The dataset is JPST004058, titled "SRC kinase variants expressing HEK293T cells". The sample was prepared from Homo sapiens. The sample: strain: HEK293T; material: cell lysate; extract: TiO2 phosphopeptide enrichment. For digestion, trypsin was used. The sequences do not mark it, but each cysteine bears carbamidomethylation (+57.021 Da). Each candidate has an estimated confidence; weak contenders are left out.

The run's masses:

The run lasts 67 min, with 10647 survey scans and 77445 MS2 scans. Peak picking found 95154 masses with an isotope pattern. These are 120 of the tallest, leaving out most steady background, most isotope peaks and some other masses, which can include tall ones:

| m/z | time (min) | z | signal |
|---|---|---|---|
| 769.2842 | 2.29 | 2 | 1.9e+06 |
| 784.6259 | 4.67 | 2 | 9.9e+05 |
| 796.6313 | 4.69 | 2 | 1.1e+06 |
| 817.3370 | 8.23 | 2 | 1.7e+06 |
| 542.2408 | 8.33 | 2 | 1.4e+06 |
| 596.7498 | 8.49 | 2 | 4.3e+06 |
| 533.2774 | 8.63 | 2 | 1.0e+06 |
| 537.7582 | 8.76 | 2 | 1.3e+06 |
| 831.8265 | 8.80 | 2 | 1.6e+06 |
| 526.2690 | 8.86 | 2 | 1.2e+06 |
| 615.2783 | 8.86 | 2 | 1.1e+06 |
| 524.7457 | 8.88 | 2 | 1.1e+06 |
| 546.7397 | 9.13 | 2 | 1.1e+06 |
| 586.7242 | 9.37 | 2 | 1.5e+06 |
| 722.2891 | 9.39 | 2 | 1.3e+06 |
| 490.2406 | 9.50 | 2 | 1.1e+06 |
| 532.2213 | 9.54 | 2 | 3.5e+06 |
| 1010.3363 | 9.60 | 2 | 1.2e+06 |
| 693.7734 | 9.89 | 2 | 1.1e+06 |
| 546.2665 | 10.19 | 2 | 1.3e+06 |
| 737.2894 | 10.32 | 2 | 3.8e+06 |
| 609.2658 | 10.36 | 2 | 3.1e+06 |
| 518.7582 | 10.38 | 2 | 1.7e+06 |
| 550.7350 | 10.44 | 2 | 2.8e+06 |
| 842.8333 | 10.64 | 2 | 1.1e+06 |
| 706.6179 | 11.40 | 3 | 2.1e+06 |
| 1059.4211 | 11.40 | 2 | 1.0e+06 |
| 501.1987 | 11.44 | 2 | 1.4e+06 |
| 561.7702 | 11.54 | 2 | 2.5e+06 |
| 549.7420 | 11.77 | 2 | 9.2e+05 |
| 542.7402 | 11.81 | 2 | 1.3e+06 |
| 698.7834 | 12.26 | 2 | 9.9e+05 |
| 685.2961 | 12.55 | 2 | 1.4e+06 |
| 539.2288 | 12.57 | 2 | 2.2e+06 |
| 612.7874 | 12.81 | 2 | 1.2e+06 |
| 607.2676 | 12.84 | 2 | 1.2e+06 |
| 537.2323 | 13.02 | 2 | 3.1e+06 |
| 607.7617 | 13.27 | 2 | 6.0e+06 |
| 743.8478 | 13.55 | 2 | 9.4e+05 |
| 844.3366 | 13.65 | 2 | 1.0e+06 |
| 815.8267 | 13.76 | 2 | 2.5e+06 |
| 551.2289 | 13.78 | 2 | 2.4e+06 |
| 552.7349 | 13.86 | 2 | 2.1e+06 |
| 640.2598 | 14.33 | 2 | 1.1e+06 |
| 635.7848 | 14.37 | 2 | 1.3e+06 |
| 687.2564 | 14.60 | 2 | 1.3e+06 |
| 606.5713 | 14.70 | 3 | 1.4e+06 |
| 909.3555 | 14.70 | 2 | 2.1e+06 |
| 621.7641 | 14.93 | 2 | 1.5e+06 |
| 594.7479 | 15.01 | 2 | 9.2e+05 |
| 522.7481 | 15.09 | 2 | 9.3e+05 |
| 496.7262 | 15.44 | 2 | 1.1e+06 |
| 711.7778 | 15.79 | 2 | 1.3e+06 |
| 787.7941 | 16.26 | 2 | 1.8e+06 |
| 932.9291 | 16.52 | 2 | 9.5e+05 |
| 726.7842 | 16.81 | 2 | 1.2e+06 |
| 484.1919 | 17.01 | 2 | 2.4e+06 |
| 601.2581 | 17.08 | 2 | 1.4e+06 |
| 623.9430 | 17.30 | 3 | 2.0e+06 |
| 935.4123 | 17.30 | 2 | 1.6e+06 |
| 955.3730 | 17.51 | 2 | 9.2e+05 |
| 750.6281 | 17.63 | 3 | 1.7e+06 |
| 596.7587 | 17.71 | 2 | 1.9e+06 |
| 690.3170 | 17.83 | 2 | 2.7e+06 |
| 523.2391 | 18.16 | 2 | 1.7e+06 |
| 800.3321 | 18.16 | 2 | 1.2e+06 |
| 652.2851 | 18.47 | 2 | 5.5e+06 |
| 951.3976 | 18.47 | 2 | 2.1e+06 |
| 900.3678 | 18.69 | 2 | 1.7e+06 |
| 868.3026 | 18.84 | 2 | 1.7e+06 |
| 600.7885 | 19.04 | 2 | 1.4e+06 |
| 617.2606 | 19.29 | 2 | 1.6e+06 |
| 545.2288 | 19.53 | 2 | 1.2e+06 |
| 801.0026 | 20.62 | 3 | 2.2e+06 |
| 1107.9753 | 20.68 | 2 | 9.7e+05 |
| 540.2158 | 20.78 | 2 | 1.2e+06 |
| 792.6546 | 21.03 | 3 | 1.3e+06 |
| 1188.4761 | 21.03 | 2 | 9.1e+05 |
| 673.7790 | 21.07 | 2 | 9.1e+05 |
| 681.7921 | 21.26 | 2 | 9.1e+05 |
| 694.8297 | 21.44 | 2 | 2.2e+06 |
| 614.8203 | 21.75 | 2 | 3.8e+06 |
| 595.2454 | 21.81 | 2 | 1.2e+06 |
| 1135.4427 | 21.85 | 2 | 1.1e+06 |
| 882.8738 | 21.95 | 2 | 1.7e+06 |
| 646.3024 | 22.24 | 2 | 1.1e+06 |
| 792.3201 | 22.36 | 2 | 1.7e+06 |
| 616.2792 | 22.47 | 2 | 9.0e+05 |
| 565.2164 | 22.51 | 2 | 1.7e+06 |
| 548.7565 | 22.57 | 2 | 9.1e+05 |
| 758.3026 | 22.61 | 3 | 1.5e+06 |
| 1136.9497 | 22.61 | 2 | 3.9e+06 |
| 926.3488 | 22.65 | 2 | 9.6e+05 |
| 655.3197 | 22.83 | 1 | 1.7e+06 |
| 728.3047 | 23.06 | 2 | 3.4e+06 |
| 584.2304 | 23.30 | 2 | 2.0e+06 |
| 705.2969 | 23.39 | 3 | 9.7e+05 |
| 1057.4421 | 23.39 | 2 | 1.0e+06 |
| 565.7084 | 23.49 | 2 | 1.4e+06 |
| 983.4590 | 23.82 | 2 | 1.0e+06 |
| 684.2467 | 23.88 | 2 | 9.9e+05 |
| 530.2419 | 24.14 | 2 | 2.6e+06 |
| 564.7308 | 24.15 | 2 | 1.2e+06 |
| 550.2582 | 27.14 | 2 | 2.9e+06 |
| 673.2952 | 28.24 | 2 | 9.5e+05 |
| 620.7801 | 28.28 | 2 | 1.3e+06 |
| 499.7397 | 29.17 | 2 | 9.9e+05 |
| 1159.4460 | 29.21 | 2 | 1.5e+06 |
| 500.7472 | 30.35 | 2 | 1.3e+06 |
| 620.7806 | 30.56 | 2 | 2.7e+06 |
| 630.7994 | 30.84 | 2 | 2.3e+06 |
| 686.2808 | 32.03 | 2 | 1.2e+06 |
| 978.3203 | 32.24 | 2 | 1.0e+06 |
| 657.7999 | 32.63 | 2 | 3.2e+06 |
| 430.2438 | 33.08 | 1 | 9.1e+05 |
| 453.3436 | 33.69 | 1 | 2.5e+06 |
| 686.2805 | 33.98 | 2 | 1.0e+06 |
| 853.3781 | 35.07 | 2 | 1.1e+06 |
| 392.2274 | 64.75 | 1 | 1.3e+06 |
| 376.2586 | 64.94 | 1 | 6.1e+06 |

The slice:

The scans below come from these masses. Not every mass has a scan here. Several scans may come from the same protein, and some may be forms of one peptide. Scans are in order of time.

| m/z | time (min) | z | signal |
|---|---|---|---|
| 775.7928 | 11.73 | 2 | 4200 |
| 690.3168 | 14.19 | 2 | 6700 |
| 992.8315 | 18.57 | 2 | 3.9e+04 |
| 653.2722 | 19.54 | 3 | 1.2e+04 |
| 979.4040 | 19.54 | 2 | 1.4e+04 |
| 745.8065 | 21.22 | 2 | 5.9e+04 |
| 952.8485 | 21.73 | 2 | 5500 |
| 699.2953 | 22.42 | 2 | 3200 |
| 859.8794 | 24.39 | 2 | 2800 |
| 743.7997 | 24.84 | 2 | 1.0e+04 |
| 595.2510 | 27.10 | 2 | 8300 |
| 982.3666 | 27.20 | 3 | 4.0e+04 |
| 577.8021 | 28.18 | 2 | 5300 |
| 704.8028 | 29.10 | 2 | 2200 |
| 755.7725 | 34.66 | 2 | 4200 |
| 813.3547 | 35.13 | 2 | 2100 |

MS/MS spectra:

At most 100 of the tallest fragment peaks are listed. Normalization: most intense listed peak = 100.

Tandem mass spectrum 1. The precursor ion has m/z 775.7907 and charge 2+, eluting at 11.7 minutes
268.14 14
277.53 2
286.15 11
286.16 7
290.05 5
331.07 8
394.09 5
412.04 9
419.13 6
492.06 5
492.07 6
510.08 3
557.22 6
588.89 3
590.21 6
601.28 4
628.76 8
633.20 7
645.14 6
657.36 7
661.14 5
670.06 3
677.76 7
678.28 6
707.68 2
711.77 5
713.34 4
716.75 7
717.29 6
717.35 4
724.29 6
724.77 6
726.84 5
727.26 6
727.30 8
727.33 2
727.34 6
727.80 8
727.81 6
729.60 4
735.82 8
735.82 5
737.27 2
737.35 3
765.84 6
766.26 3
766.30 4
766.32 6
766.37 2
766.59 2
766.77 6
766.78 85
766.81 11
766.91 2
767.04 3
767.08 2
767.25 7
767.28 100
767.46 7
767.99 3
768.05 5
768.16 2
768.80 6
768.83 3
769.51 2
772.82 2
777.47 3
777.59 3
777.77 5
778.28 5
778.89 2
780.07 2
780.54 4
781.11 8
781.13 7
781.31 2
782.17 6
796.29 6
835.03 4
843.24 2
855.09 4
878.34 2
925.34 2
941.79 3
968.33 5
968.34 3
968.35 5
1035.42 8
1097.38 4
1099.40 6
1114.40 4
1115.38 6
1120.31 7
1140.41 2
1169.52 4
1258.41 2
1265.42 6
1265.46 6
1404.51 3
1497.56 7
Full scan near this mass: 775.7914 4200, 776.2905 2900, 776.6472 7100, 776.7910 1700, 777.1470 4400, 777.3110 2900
Best match: ERPY[Phospho]ECAECEK
Certainty: 90%
Runners-up: none close
Protein: Zinc finger protein 282 (ZNF282, Q9UDV7)
Annotated peaks:
268.14 → b2-18
286.15 → b2
633.20 → y9(2+)
737.27 → b5-18
766.78 → precursor-18(2+)
767.28 → precursor-17(2+)
778.28 → y6-18
796.29 → y6
925.34 → y7
968.33 → b7-18
1097.38 → b8-18
1115.38 → b8
1265.42 → y9
1404.51 → y10-17

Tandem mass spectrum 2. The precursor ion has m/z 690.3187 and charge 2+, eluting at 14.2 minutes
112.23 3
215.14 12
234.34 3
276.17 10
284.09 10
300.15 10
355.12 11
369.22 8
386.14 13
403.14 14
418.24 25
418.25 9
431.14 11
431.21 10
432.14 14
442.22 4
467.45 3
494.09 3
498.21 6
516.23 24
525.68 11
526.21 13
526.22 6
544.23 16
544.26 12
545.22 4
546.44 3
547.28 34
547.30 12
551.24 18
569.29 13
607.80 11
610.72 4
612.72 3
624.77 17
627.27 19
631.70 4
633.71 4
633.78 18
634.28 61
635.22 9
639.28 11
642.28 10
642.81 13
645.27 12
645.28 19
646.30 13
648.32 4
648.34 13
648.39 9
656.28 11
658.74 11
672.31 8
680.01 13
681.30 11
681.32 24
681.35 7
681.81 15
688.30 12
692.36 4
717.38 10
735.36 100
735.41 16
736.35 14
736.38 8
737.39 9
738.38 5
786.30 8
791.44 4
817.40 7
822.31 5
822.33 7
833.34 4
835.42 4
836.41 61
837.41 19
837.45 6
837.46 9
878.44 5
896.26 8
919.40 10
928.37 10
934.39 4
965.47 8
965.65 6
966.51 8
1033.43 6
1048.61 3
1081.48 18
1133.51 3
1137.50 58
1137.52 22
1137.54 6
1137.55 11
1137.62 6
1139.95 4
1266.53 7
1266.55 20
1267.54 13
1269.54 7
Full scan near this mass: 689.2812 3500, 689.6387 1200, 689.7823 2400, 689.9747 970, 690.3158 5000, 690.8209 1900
Best match: IEGDETSTEAATR
Certainty: 99%
Runners-up: none close
Protein: DNA-directed RNA polymerases I, II, and III subunit RPABC3 (POLR2H, P52434)
Annotated peaks:
215.14 → a2
276.17 → y2
300.15 → b3
418.24 → y4
431.14 → EGDE internal
516.23 → a5
526.21 → b5-18
544.23 → b5
547.28 → y5
624.77 → y12-18(2+)
627.27 → b6-18
633.78 → y12(2+)
645.27 → b6
648.34 → y6
681.32 → precursor-18(2+)
681.81 → precursor-17(2+)
735.36 → y7
833.34 → b8
836.41 → y8
965.47 → y9
1033.43 → b10
1137.50 → y11
1266.55 → y12

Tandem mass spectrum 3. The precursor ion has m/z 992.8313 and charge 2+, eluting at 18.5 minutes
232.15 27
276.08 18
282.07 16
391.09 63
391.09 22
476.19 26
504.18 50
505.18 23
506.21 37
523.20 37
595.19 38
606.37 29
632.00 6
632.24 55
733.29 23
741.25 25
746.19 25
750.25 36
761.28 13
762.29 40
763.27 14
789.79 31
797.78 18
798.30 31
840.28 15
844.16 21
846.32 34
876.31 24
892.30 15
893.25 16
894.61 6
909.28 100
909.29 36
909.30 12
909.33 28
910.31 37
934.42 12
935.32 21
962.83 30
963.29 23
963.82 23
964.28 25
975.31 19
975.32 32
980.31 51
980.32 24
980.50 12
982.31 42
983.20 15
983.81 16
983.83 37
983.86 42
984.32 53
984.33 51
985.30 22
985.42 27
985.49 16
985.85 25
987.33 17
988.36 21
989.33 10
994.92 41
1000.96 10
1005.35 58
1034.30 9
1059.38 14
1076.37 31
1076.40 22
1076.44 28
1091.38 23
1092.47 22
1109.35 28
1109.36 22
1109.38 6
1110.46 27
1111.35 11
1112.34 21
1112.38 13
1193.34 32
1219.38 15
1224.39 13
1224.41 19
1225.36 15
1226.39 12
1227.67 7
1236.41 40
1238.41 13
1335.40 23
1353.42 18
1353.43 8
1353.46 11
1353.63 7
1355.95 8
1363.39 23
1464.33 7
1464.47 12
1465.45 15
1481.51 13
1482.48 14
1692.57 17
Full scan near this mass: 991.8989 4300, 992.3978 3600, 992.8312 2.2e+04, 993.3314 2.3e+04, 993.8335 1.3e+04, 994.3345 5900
Best match: DCDLQEDEACY[Phospho]NCGR
Certainty: 99%
Runners-up: none close
Protein: Isoform 4 of CCHC-type zinc finger nucleic acid binding protein (CNBP, P62633-4)
Annotated peaks:
391.09 → b3
504.18 → b4
506.21 → y4
632.24 → b5
741.25 → y11(2+)
761.28 → b6
797.78 → y12(2+)
876.31 → b7
909.28 → y6
935.32 → y14(2+)
963.29 → y7-17
980.31 → y7
983.83 → precursor-18(2+)
984.32 → precursor-17(2+)
984.33 → precursor-18(2+)+i
987.33 → b8-18
1005.35 → b8
1059.38 → b9-17
1076.37 → b9
1109.36 → y8
1219.38 → b10-17
1224.39 → y9
1236.41 → b10
1335.40 → y10-18
1353.43 → y10
1464.47 → y11-17
1481.51 → y11
1692.57 → y13-17

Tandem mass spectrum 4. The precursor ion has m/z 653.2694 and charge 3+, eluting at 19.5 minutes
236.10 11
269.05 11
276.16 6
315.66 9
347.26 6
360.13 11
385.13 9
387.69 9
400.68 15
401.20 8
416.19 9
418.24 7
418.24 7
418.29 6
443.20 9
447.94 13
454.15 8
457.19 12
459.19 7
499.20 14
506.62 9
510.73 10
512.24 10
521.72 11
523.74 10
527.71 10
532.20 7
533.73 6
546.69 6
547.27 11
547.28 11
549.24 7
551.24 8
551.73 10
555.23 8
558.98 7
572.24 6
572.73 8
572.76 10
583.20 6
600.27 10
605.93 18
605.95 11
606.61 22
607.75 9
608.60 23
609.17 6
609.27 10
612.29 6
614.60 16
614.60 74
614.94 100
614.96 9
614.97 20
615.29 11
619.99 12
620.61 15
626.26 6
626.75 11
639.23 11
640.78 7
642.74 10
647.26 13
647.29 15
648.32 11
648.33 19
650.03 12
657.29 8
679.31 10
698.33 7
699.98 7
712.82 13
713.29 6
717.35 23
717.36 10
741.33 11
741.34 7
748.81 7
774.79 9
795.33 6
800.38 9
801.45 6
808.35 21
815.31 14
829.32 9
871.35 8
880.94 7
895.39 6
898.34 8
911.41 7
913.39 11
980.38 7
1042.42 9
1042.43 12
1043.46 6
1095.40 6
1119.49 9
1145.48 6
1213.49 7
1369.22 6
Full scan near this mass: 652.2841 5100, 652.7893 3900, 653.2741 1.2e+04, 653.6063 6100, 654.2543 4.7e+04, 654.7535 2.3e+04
Against scan 2, the neutral mass is about 578.16 Da heavier. The peaks in common include scan 2's y2, y4, y5 and y6.
Best match: VY[Phospho]RIEGDETS[Phospho]TEAATR
Certainty: 95%
Runners-up: none close
Protein: DNA-directed RNA polymerases I, II, and III subunit RPABC3 (POLR2H, P52434)
Annotated peaks:
276.16 → y2
315.66 → y6-18(2+)
418.24 → y4
457.19 → b7(2+)
499.20 → b3
521.72 → b8(2+)
547.28 → y5
572.24 → b9(2+)
612.29 → b4
620.61 → precursor-98(3+)
647.26 → precursor-18(3+)
648.33 → y6
717.35 → y7-98
741.33 → b5
808.35 → y14(2+)
815.31 → y7
913.39 → b7
1042.43 → b8
1119.49 → y11-98

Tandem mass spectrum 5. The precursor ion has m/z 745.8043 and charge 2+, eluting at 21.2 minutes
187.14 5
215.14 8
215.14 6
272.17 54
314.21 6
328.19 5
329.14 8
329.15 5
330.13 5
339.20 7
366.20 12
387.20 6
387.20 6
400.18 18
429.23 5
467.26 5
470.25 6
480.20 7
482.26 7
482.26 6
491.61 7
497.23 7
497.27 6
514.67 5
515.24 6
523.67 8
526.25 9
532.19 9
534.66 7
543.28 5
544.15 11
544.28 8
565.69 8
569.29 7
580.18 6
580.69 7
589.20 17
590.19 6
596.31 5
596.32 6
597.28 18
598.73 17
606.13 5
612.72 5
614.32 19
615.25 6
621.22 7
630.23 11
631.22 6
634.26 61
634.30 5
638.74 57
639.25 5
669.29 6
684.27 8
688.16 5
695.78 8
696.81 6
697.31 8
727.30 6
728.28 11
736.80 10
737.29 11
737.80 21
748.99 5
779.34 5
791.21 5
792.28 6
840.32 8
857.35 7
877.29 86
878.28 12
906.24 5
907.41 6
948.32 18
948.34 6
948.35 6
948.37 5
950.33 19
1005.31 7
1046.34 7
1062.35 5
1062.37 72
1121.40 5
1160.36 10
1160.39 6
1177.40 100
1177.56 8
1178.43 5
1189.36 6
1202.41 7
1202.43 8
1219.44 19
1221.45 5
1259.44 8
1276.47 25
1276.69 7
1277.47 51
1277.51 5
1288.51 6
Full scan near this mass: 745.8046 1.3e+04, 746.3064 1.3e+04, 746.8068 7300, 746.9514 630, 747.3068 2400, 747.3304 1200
Best match: TLVDNAY[Phospho]SCDPR
Certainty: 99%
Runners-up: none close
Protein: DnaJ homolog subfamily C member 2 (DNAJC2, Q99543)
Annotated peaks:
215.14 → b2
272.17 → y2
314.21 → b3
328.19 → LVD internal
387.20 → y3
400.18 → VDNA internal
429.23 → b4
526.25 → b5-17
543.28 → b5
580.69 → y9-17(2+)
589.20 → y9(2+)
596.31 → b6-18
597.28 → b6-17
614.32 → b6
630.23 → y10-17(2+)
634.26 → y5
638.74 → y10(2+)
696.81 → precursor-98(2+)
697.31 → precursor-98(2+)+i
736.80 → precursor-18(2+)
737.29 → precursor-17(2+)
840.32 → b7-17
857.35 → b7
877.29 → y6
948.32 → y7
1062.37 → y8
1160.36 → y9-17
1177.40 → y9
1202.41 → b10-17
1219.44 → b10
1259.44 → y10-17
1276.47 → y10

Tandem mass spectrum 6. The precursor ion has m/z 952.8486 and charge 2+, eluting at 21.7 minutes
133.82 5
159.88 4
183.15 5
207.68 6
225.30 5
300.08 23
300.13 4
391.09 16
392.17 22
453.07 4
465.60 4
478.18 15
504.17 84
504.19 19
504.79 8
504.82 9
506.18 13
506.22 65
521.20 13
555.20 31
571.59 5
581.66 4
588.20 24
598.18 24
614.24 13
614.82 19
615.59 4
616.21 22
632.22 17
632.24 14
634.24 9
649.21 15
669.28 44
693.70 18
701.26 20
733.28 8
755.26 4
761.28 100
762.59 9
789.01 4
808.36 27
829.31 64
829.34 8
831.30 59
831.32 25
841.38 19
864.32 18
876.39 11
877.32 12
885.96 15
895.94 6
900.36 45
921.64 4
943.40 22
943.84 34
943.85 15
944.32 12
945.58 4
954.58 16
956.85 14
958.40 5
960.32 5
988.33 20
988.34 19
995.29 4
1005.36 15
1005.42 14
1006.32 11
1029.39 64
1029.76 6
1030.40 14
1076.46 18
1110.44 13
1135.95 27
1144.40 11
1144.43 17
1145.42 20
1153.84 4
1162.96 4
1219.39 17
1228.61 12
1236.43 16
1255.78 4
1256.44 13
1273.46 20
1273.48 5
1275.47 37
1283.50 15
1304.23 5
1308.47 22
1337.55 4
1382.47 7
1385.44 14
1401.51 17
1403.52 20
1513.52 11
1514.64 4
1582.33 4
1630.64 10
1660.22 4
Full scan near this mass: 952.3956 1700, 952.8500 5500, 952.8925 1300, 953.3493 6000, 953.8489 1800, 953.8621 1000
Against scan 3, the neutral mass is about 79.97 Da lighter. Recurring here: scan 3's b3, b4, b5, b6, b8, b10 and y4. Moved by the same mass: that scan's y6 to 829.31, y7 to 900.36, y8 to 1029.39, y9 to 1144.43, y10 to 1273.46.
Best match: DCDLQEDEACYNCGR
Certainty: 99%
Runners-up: none close
Protein: Isoform 4 of CCHC-type zinc finger nucleic acid binding protein (CNBP, P62633-4)
Annotated peaks:
391.09 → b3
392.17 → y3
504.17 → b4
506.22 → y4
632.24 → b5
669.28 → y5
701.26 → y11(2+)
733.28 → a6
761.28 → b6
829.31 → y6
900.36 → y7
943.84 → precursor-18(2+)
944.32 → precursor-17(2+)
988.33 → b8-17
1005.36 → b8
1029.39 → y8
1144.43 → y9
1145.42 → y9+i
1219.39 → b10-17
1236.43 → b10
1256.44 → y10-17
1273.46 → y10
1382.47 → b11-17
1401.51 → y11
1513.52 → b12

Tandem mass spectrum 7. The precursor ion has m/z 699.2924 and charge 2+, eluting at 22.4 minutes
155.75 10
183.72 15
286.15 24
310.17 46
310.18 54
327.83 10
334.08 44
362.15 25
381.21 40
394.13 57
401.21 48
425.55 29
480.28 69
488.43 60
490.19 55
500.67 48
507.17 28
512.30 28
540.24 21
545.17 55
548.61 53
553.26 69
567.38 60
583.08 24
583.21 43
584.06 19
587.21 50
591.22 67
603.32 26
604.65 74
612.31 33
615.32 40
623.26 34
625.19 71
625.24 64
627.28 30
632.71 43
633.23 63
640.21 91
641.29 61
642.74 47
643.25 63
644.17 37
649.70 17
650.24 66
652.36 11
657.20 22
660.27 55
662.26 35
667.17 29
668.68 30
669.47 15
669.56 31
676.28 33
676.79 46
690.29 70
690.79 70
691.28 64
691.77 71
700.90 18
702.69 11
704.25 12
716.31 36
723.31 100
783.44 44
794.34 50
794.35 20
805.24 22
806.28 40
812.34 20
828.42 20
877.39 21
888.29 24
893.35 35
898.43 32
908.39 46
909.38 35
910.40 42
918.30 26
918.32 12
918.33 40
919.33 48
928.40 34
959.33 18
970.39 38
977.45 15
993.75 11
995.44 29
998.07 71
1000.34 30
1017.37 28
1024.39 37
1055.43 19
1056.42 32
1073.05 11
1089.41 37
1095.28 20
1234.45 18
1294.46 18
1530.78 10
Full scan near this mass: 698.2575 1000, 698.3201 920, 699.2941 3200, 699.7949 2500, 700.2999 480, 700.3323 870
Best match: IGDGM[Oxidation]NAY[Phospho]VAYK
Certainty: 99%
Runners-up: none close
Protein: Sorting nexin-1 (SNX1, Q13596)
Annotated peaks:
310.18 → y2
381.21 → y3
480.28 → y4
490.19 → b5
540.24 → b6-64
587.21 → b6-17
642.74 → y11(2+)
690.29 → precursor-18(2+)
690.79 → precursor-17(2+)
723.31 → y5
794.35 → y6
908.39 → y7
918.30 → b8
1000.34 → b9-17
1017.37 → b9
1055.43 → y8
1234.45 → b11-17

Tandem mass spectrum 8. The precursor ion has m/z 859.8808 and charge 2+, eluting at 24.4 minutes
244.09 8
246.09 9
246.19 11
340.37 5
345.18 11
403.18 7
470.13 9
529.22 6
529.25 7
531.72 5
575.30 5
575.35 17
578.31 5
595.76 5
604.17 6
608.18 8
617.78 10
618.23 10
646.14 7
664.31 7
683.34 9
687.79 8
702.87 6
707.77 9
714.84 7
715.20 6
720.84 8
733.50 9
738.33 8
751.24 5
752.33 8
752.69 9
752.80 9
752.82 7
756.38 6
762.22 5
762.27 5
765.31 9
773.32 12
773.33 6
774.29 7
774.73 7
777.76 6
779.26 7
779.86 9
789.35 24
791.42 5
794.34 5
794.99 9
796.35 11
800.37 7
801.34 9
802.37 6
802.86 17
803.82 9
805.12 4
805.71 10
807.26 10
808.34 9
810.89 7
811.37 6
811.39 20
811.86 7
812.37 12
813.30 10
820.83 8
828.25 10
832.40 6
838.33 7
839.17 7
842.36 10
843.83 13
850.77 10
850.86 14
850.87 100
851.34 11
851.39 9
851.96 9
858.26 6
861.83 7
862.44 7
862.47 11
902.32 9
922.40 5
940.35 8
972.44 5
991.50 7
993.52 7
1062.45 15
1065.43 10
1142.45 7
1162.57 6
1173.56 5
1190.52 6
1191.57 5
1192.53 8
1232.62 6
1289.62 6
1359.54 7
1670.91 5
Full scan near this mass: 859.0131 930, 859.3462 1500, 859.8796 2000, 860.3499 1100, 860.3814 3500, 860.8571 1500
Best match: ENGEVKPY[Phospho]SIEMSR
Certainty: 80%
Runners-up: ENGEVKPYS[Phospho]IEMSR (confidence 5%)
Localization is not certain.
Protein: COMM domain-containing protein 8 (COMMD8, Q9NX08)
Annotated peaks (first sequence):
244.09 → b2
529.22 → b5
531.72 → y8(2+)
595.76 → y9(2+)
738.33 → y12(2+)
810.89 → precursor-98(2+)
850.87 → precursor-18(2+)
1062.45 → y8
1190.52 → y9
1289.62 → y10

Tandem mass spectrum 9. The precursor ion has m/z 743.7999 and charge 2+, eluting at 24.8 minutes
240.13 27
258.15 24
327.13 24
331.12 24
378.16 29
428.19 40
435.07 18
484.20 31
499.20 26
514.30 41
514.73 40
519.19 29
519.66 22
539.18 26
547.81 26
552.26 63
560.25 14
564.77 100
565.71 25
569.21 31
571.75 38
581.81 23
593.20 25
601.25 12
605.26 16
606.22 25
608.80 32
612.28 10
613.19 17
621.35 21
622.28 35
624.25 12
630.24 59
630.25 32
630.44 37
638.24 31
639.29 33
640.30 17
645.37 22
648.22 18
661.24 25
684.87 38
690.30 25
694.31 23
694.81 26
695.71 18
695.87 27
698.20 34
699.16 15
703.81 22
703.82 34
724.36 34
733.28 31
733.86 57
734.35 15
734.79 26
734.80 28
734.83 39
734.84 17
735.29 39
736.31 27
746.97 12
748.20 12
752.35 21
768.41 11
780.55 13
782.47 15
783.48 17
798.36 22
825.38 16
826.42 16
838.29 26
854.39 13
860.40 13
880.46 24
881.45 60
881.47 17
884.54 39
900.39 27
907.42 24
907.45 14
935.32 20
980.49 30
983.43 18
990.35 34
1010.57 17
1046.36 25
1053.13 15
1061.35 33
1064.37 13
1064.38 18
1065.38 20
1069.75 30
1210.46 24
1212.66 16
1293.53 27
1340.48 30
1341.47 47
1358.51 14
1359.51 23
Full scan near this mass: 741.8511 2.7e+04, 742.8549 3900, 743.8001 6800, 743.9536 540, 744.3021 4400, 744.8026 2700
Best match: Y[Phospho]DGFRESEFEK
Certainty: 95%
Runners-up: none close
Protein: FACT complex subunit SSRP1 (SSRP1, Q08945)
Annotated peaks:
258.15 → y2-18
552.26 → y4
564.77 → y9(2+)
606.22 → b9(2+)
622.28 → y10(2+)
639.29 → y5
694.81 → precursor-98(2+)
734.80 → precursor-18(2+)
735.29 → precursor-17(2+)
907.42 → y7-17
935.32 → b7
1046.36 → b8-18
1064.38 → b8
1065.38 → b8+i
1340.48 → b10

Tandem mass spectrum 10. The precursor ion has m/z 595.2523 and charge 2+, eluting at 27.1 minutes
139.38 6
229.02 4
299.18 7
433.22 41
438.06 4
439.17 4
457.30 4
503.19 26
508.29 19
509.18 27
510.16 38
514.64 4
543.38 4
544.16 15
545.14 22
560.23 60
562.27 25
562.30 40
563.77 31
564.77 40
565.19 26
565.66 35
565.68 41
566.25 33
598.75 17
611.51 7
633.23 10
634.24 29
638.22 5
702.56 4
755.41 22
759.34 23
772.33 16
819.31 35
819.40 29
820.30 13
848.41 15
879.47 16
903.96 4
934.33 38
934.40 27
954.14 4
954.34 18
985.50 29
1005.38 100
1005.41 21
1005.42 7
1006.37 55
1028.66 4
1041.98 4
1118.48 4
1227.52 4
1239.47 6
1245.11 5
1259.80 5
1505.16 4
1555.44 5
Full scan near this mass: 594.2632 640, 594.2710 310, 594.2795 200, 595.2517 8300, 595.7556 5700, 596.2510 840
Best match: AIADWY[Phospho]NEK
Certainty: 99%
Runners-up: none close
Protein: RNA-binding protein RO60 (RO60, P10155)
Annotated peaks:
503.19 → y7(2+)
633.23 → y4
819.31 → y5
934.33 → y6
1005.38 → y7
1118.48 → y8

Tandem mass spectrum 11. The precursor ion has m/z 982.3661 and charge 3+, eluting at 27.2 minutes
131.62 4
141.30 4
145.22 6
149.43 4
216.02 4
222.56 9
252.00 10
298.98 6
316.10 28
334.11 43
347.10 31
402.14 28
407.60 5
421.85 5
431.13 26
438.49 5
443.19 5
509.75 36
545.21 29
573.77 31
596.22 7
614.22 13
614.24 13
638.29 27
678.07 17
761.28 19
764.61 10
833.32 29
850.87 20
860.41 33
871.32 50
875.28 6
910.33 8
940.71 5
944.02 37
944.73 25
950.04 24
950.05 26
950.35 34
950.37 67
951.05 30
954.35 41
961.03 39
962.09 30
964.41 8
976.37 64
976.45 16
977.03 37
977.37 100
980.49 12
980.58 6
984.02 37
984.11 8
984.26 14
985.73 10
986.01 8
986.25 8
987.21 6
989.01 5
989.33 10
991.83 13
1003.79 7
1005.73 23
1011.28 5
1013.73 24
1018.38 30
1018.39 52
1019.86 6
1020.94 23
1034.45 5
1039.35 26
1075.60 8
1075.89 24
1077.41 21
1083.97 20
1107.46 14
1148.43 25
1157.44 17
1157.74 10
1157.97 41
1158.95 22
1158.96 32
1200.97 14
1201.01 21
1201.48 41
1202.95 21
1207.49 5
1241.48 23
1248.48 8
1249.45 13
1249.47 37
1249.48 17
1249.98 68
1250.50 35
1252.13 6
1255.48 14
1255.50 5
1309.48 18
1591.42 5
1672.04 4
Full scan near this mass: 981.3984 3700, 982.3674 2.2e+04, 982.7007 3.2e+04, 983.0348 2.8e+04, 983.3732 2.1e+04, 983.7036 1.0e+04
Best match: EGM[Oxidation]NPSYDEY[Phospho]ADSDEDQHDAYLER
Certainty: 85%
Runners-up: none close
Protein: FACT complex subunit SSRP1 (SSRP1, Q08945)
Annotated peaks:
316.10 → b3-18
334.11 → b3
431.13 → b4-17
545.21 → b5
573.77 → y9(2+)
614.22 → b6-18
638.29 → y10(2+)
910.33 → b8
976.37 → precursor-18(3+)
1018.38 → y16(2+)
1039.35 → b9
1075.89 → y17(2+)
1148.43 → y18-18(2+)
1157.44 → y18(2+)
1249.47 → y20(2+)
1249.98 → y20(2+)+i

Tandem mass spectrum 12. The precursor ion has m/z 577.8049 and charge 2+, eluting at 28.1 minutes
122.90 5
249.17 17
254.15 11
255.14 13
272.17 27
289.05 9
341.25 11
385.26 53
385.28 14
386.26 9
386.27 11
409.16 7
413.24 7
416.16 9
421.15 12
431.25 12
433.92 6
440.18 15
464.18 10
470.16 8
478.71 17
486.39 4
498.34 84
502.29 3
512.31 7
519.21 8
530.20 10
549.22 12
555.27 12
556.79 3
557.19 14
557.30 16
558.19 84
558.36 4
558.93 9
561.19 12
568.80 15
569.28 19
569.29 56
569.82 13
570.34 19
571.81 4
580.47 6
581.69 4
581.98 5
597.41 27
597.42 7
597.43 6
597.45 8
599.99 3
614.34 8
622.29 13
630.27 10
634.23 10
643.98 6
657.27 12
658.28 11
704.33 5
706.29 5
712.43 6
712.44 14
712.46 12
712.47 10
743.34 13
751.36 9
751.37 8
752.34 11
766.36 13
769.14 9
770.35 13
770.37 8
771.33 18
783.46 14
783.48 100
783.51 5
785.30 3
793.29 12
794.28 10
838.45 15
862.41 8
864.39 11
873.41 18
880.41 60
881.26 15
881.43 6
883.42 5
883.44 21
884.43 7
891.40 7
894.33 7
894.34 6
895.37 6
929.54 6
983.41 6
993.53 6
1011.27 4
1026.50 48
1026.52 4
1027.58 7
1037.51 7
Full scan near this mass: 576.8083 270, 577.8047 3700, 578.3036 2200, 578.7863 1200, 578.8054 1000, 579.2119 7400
Best match: KY[Phospho]ADVIIPR
Certainty: 99%
Runners-up: none close
Protein: Uridine-cytidine kinase 2 (UCK2, Q9BZX2) (or a close relative)
Annotated peaks:
255.14 → y2-17
272.17 → y2
385.26 → y3
498.34 → y4
530.20 → a4
558.19 → b4
568.80 → precursor-18(2+)
569.29 → precursor-17(2+)
597.41 → y5
657.27 → b5
712.43 → y6
752.34 → b6-18
770.35 → b6
783.48 → y7
883.44 → b7
1026.50 → y8

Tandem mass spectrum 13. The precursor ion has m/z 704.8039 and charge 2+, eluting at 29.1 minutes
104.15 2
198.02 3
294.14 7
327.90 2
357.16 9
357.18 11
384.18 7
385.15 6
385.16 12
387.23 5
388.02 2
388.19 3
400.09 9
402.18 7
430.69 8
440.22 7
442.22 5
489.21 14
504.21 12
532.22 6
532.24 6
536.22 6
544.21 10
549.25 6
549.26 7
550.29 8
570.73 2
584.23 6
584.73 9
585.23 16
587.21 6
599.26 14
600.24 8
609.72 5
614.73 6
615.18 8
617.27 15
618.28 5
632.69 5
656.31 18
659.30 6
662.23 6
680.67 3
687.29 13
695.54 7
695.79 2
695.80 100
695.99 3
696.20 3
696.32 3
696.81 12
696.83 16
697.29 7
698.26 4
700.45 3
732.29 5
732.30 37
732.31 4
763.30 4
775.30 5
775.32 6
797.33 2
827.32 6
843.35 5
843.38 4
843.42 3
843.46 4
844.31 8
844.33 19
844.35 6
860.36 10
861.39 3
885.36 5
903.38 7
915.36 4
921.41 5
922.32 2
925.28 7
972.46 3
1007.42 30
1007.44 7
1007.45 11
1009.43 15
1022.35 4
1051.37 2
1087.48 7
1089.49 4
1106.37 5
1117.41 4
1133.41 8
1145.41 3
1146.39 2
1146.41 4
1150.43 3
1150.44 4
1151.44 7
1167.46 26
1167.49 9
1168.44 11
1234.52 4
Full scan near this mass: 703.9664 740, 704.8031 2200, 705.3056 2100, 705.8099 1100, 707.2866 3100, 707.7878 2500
Best match: QLCFQDQY[Phospho]VK
Certainty: 99%
Runners-up: none close
Protein: Gem-associated protein 5 (GEMIN5, Q8TEQ6)
Annotated peaks:
385.16 → b3-17
402.18 → b3
489.21 → y3
504.21 → y7(2+)
532.22 → b4-17
549.25 → b4
584.23 → y8(2+)
599.26 → y4-18
600.24 → y4-17
615.18 → QDQY[Phospho] internal
617.27 → y4
659.30 → b5-18
695.80 → precursor-18(2+)
732.30 → y5
775.30 → b6-17
860.36 → y6
903.38 → b7-17
1007.42 → y7
1145.41 → b8-18
1146.39 → b8-17
1146.41 → b8-18+i
1150.43 → y8-17
1167.46 → y8

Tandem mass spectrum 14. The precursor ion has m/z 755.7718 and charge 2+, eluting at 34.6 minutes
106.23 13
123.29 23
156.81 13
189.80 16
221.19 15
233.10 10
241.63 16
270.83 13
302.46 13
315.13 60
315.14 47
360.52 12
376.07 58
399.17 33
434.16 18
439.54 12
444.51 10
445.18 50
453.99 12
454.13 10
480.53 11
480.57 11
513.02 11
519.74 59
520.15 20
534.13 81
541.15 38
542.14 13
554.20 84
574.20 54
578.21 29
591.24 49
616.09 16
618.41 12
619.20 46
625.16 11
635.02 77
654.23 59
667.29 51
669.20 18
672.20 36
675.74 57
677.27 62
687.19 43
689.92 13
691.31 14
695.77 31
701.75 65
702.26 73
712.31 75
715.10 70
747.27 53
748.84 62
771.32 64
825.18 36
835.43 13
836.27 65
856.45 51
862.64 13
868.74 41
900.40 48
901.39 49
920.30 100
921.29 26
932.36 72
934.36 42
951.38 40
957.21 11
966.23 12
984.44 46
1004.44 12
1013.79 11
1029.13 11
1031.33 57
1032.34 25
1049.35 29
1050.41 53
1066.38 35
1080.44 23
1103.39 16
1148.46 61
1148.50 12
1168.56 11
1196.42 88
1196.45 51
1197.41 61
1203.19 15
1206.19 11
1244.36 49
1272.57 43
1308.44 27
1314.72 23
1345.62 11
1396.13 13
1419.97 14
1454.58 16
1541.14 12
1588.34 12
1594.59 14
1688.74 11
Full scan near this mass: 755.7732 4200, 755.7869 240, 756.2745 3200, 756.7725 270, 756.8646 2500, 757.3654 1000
Best match: ADQFEY[Phospho]VMY[Phospho]GK
Certainty: 99%
Runners-up: none close
Protein: DNA-directed RNA polymerases I, II, and III subunit RPABC3 (POLR2H, P52434)
Annotated peaks:
315.13 → b3
445.18 → b4-17
578.21 → y4
591.24 → b5
654.23 → y9-17(2+)
677.27 → y5
747.27 → precursor-17(2+)
920.30 → y6
1031.33 → y7-18
1049.35 → y7
1196.42 → y8

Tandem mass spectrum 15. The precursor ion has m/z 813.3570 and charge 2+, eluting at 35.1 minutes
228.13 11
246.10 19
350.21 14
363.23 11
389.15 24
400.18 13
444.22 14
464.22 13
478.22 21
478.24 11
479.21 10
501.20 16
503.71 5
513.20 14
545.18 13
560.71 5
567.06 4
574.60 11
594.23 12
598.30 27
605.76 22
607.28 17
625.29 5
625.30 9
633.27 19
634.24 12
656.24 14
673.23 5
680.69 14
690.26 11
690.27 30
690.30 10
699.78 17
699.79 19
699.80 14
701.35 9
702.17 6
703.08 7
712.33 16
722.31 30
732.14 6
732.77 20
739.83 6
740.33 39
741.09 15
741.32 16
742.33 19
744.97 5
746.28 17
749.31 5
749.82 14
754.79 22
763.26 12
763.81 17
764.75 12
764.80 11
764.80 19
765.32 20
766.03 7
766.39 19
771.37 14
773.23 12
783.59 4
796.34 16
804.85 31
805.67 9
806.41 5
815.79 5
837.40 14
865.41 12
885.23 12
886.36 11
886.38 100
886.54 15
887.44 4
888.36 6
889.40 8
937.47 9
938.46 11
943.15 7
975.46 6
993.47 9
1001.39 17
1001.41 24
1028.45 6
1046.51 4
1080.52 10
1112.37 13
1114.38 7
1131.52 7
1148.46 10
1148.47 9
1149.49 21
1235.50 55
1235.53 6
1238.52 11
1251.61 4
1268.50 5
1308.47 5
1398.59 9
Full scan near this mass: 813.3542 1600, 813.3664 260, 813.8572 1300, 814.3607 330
Best match: GAVYSFDPVGSY[Phospho]QR
Certainty: 99%
Runners-up: none close
Protein: Proteasome subunit beta type-1 (PSMB1, P20618)
Annotated peaks:
228.13 → b3
478.22 → b5
501.20 → y8(2+)
513.20 → YSFD internal
607.28 → b6-18
625.29 → b6
673.23 → y5-17
690.26 → y5
699.79 → y11(2+)
712.33 → a7
722.31 → b7-18
740.33 → b7
804.85 → precursor-17(2+)
886.38 → y7
975.46 → b10-18
993.47 → b10
1001.41 → y8
1148.47 → y9
1235.50 → y10
1398.59 → y11

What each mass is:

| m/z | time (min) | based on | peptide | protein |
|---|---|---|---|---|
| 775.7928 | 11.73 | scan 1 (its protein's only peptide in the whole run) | ERPY[Phospho]ECAECEK | ZNF282 (rests on one peptide) |
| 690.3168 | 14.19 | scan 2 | IEGDETSTEAATR | POLR2H |
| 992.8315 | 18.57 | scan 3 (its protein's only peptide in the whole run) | DCDLQEDEACY[Phospho]NCGR | CNBP (rests on one peptide) |
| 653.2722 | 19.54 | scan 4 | VY[Phospho]RIEGDETS[Phospho]TEAATR | POLR2H |
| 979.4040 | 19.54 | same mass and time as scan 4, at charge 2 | VY[Phospho]RIEGDETS[Phospho]TEAATR | POLR2H |
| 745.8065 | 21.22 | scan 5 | TLVDNAY[Phospho]SCDPR | DNAJC2 |
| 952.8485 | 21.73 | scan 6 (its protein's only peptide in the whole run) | DCDLQEDEACYNCGR | CNBP (rests on one peptide) |
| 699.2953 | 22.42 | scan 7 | IGDGM[Oxidation]NAY[Phospho]VAYK | SNX1 |
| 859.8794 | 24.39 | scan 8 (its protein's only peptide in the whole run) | ENGEVKPY[Phospho]SIEMSR (site uncertain) | COMMD8 (rests on one peptide) |
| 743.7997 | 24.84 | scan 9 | Y[Phospho]DGFRESEFEK | SSRP1 |
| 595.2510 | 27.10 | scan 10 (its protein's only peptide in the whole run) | AIADWY[Phospho]NEK | RO60 (rests on one peptide) |
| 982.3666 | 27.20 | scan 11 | EGM[Oxidation]NPSYDEY[Phospho]ADSDEDQHDAYLER | SSRP1 |
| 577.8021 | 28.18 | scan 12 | KY[Phospho]ADVIIPR | UCK2 (or a close relative) |
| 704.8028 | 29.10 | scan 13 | QLCFQDQY[Phospho]VK | GEMIN5 |
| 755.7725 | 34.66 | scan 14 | ADQFEY[Phospho]VMY[Phospho]GK | POLR2H |
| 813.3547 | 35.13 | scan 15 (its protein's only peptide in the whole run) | GAVYSFDPVGSY[Phospho]QR | PSMB1 (rests on one peptide) |

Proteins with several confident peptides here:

- Scans 2, 4 and 14: 3 peptides of DNA-directed RNA polymerases I, II, and III subunit RPABC3 (POLR2H, P52434). These scans cover residues 85-111 of its 150 residues.
- Scans 9 and 11: 2 peptides of FACT complex subunit SSRP1 (SSRP1, Q08945). These scans cover residues 74-84 and 432-455 of its 709 residues.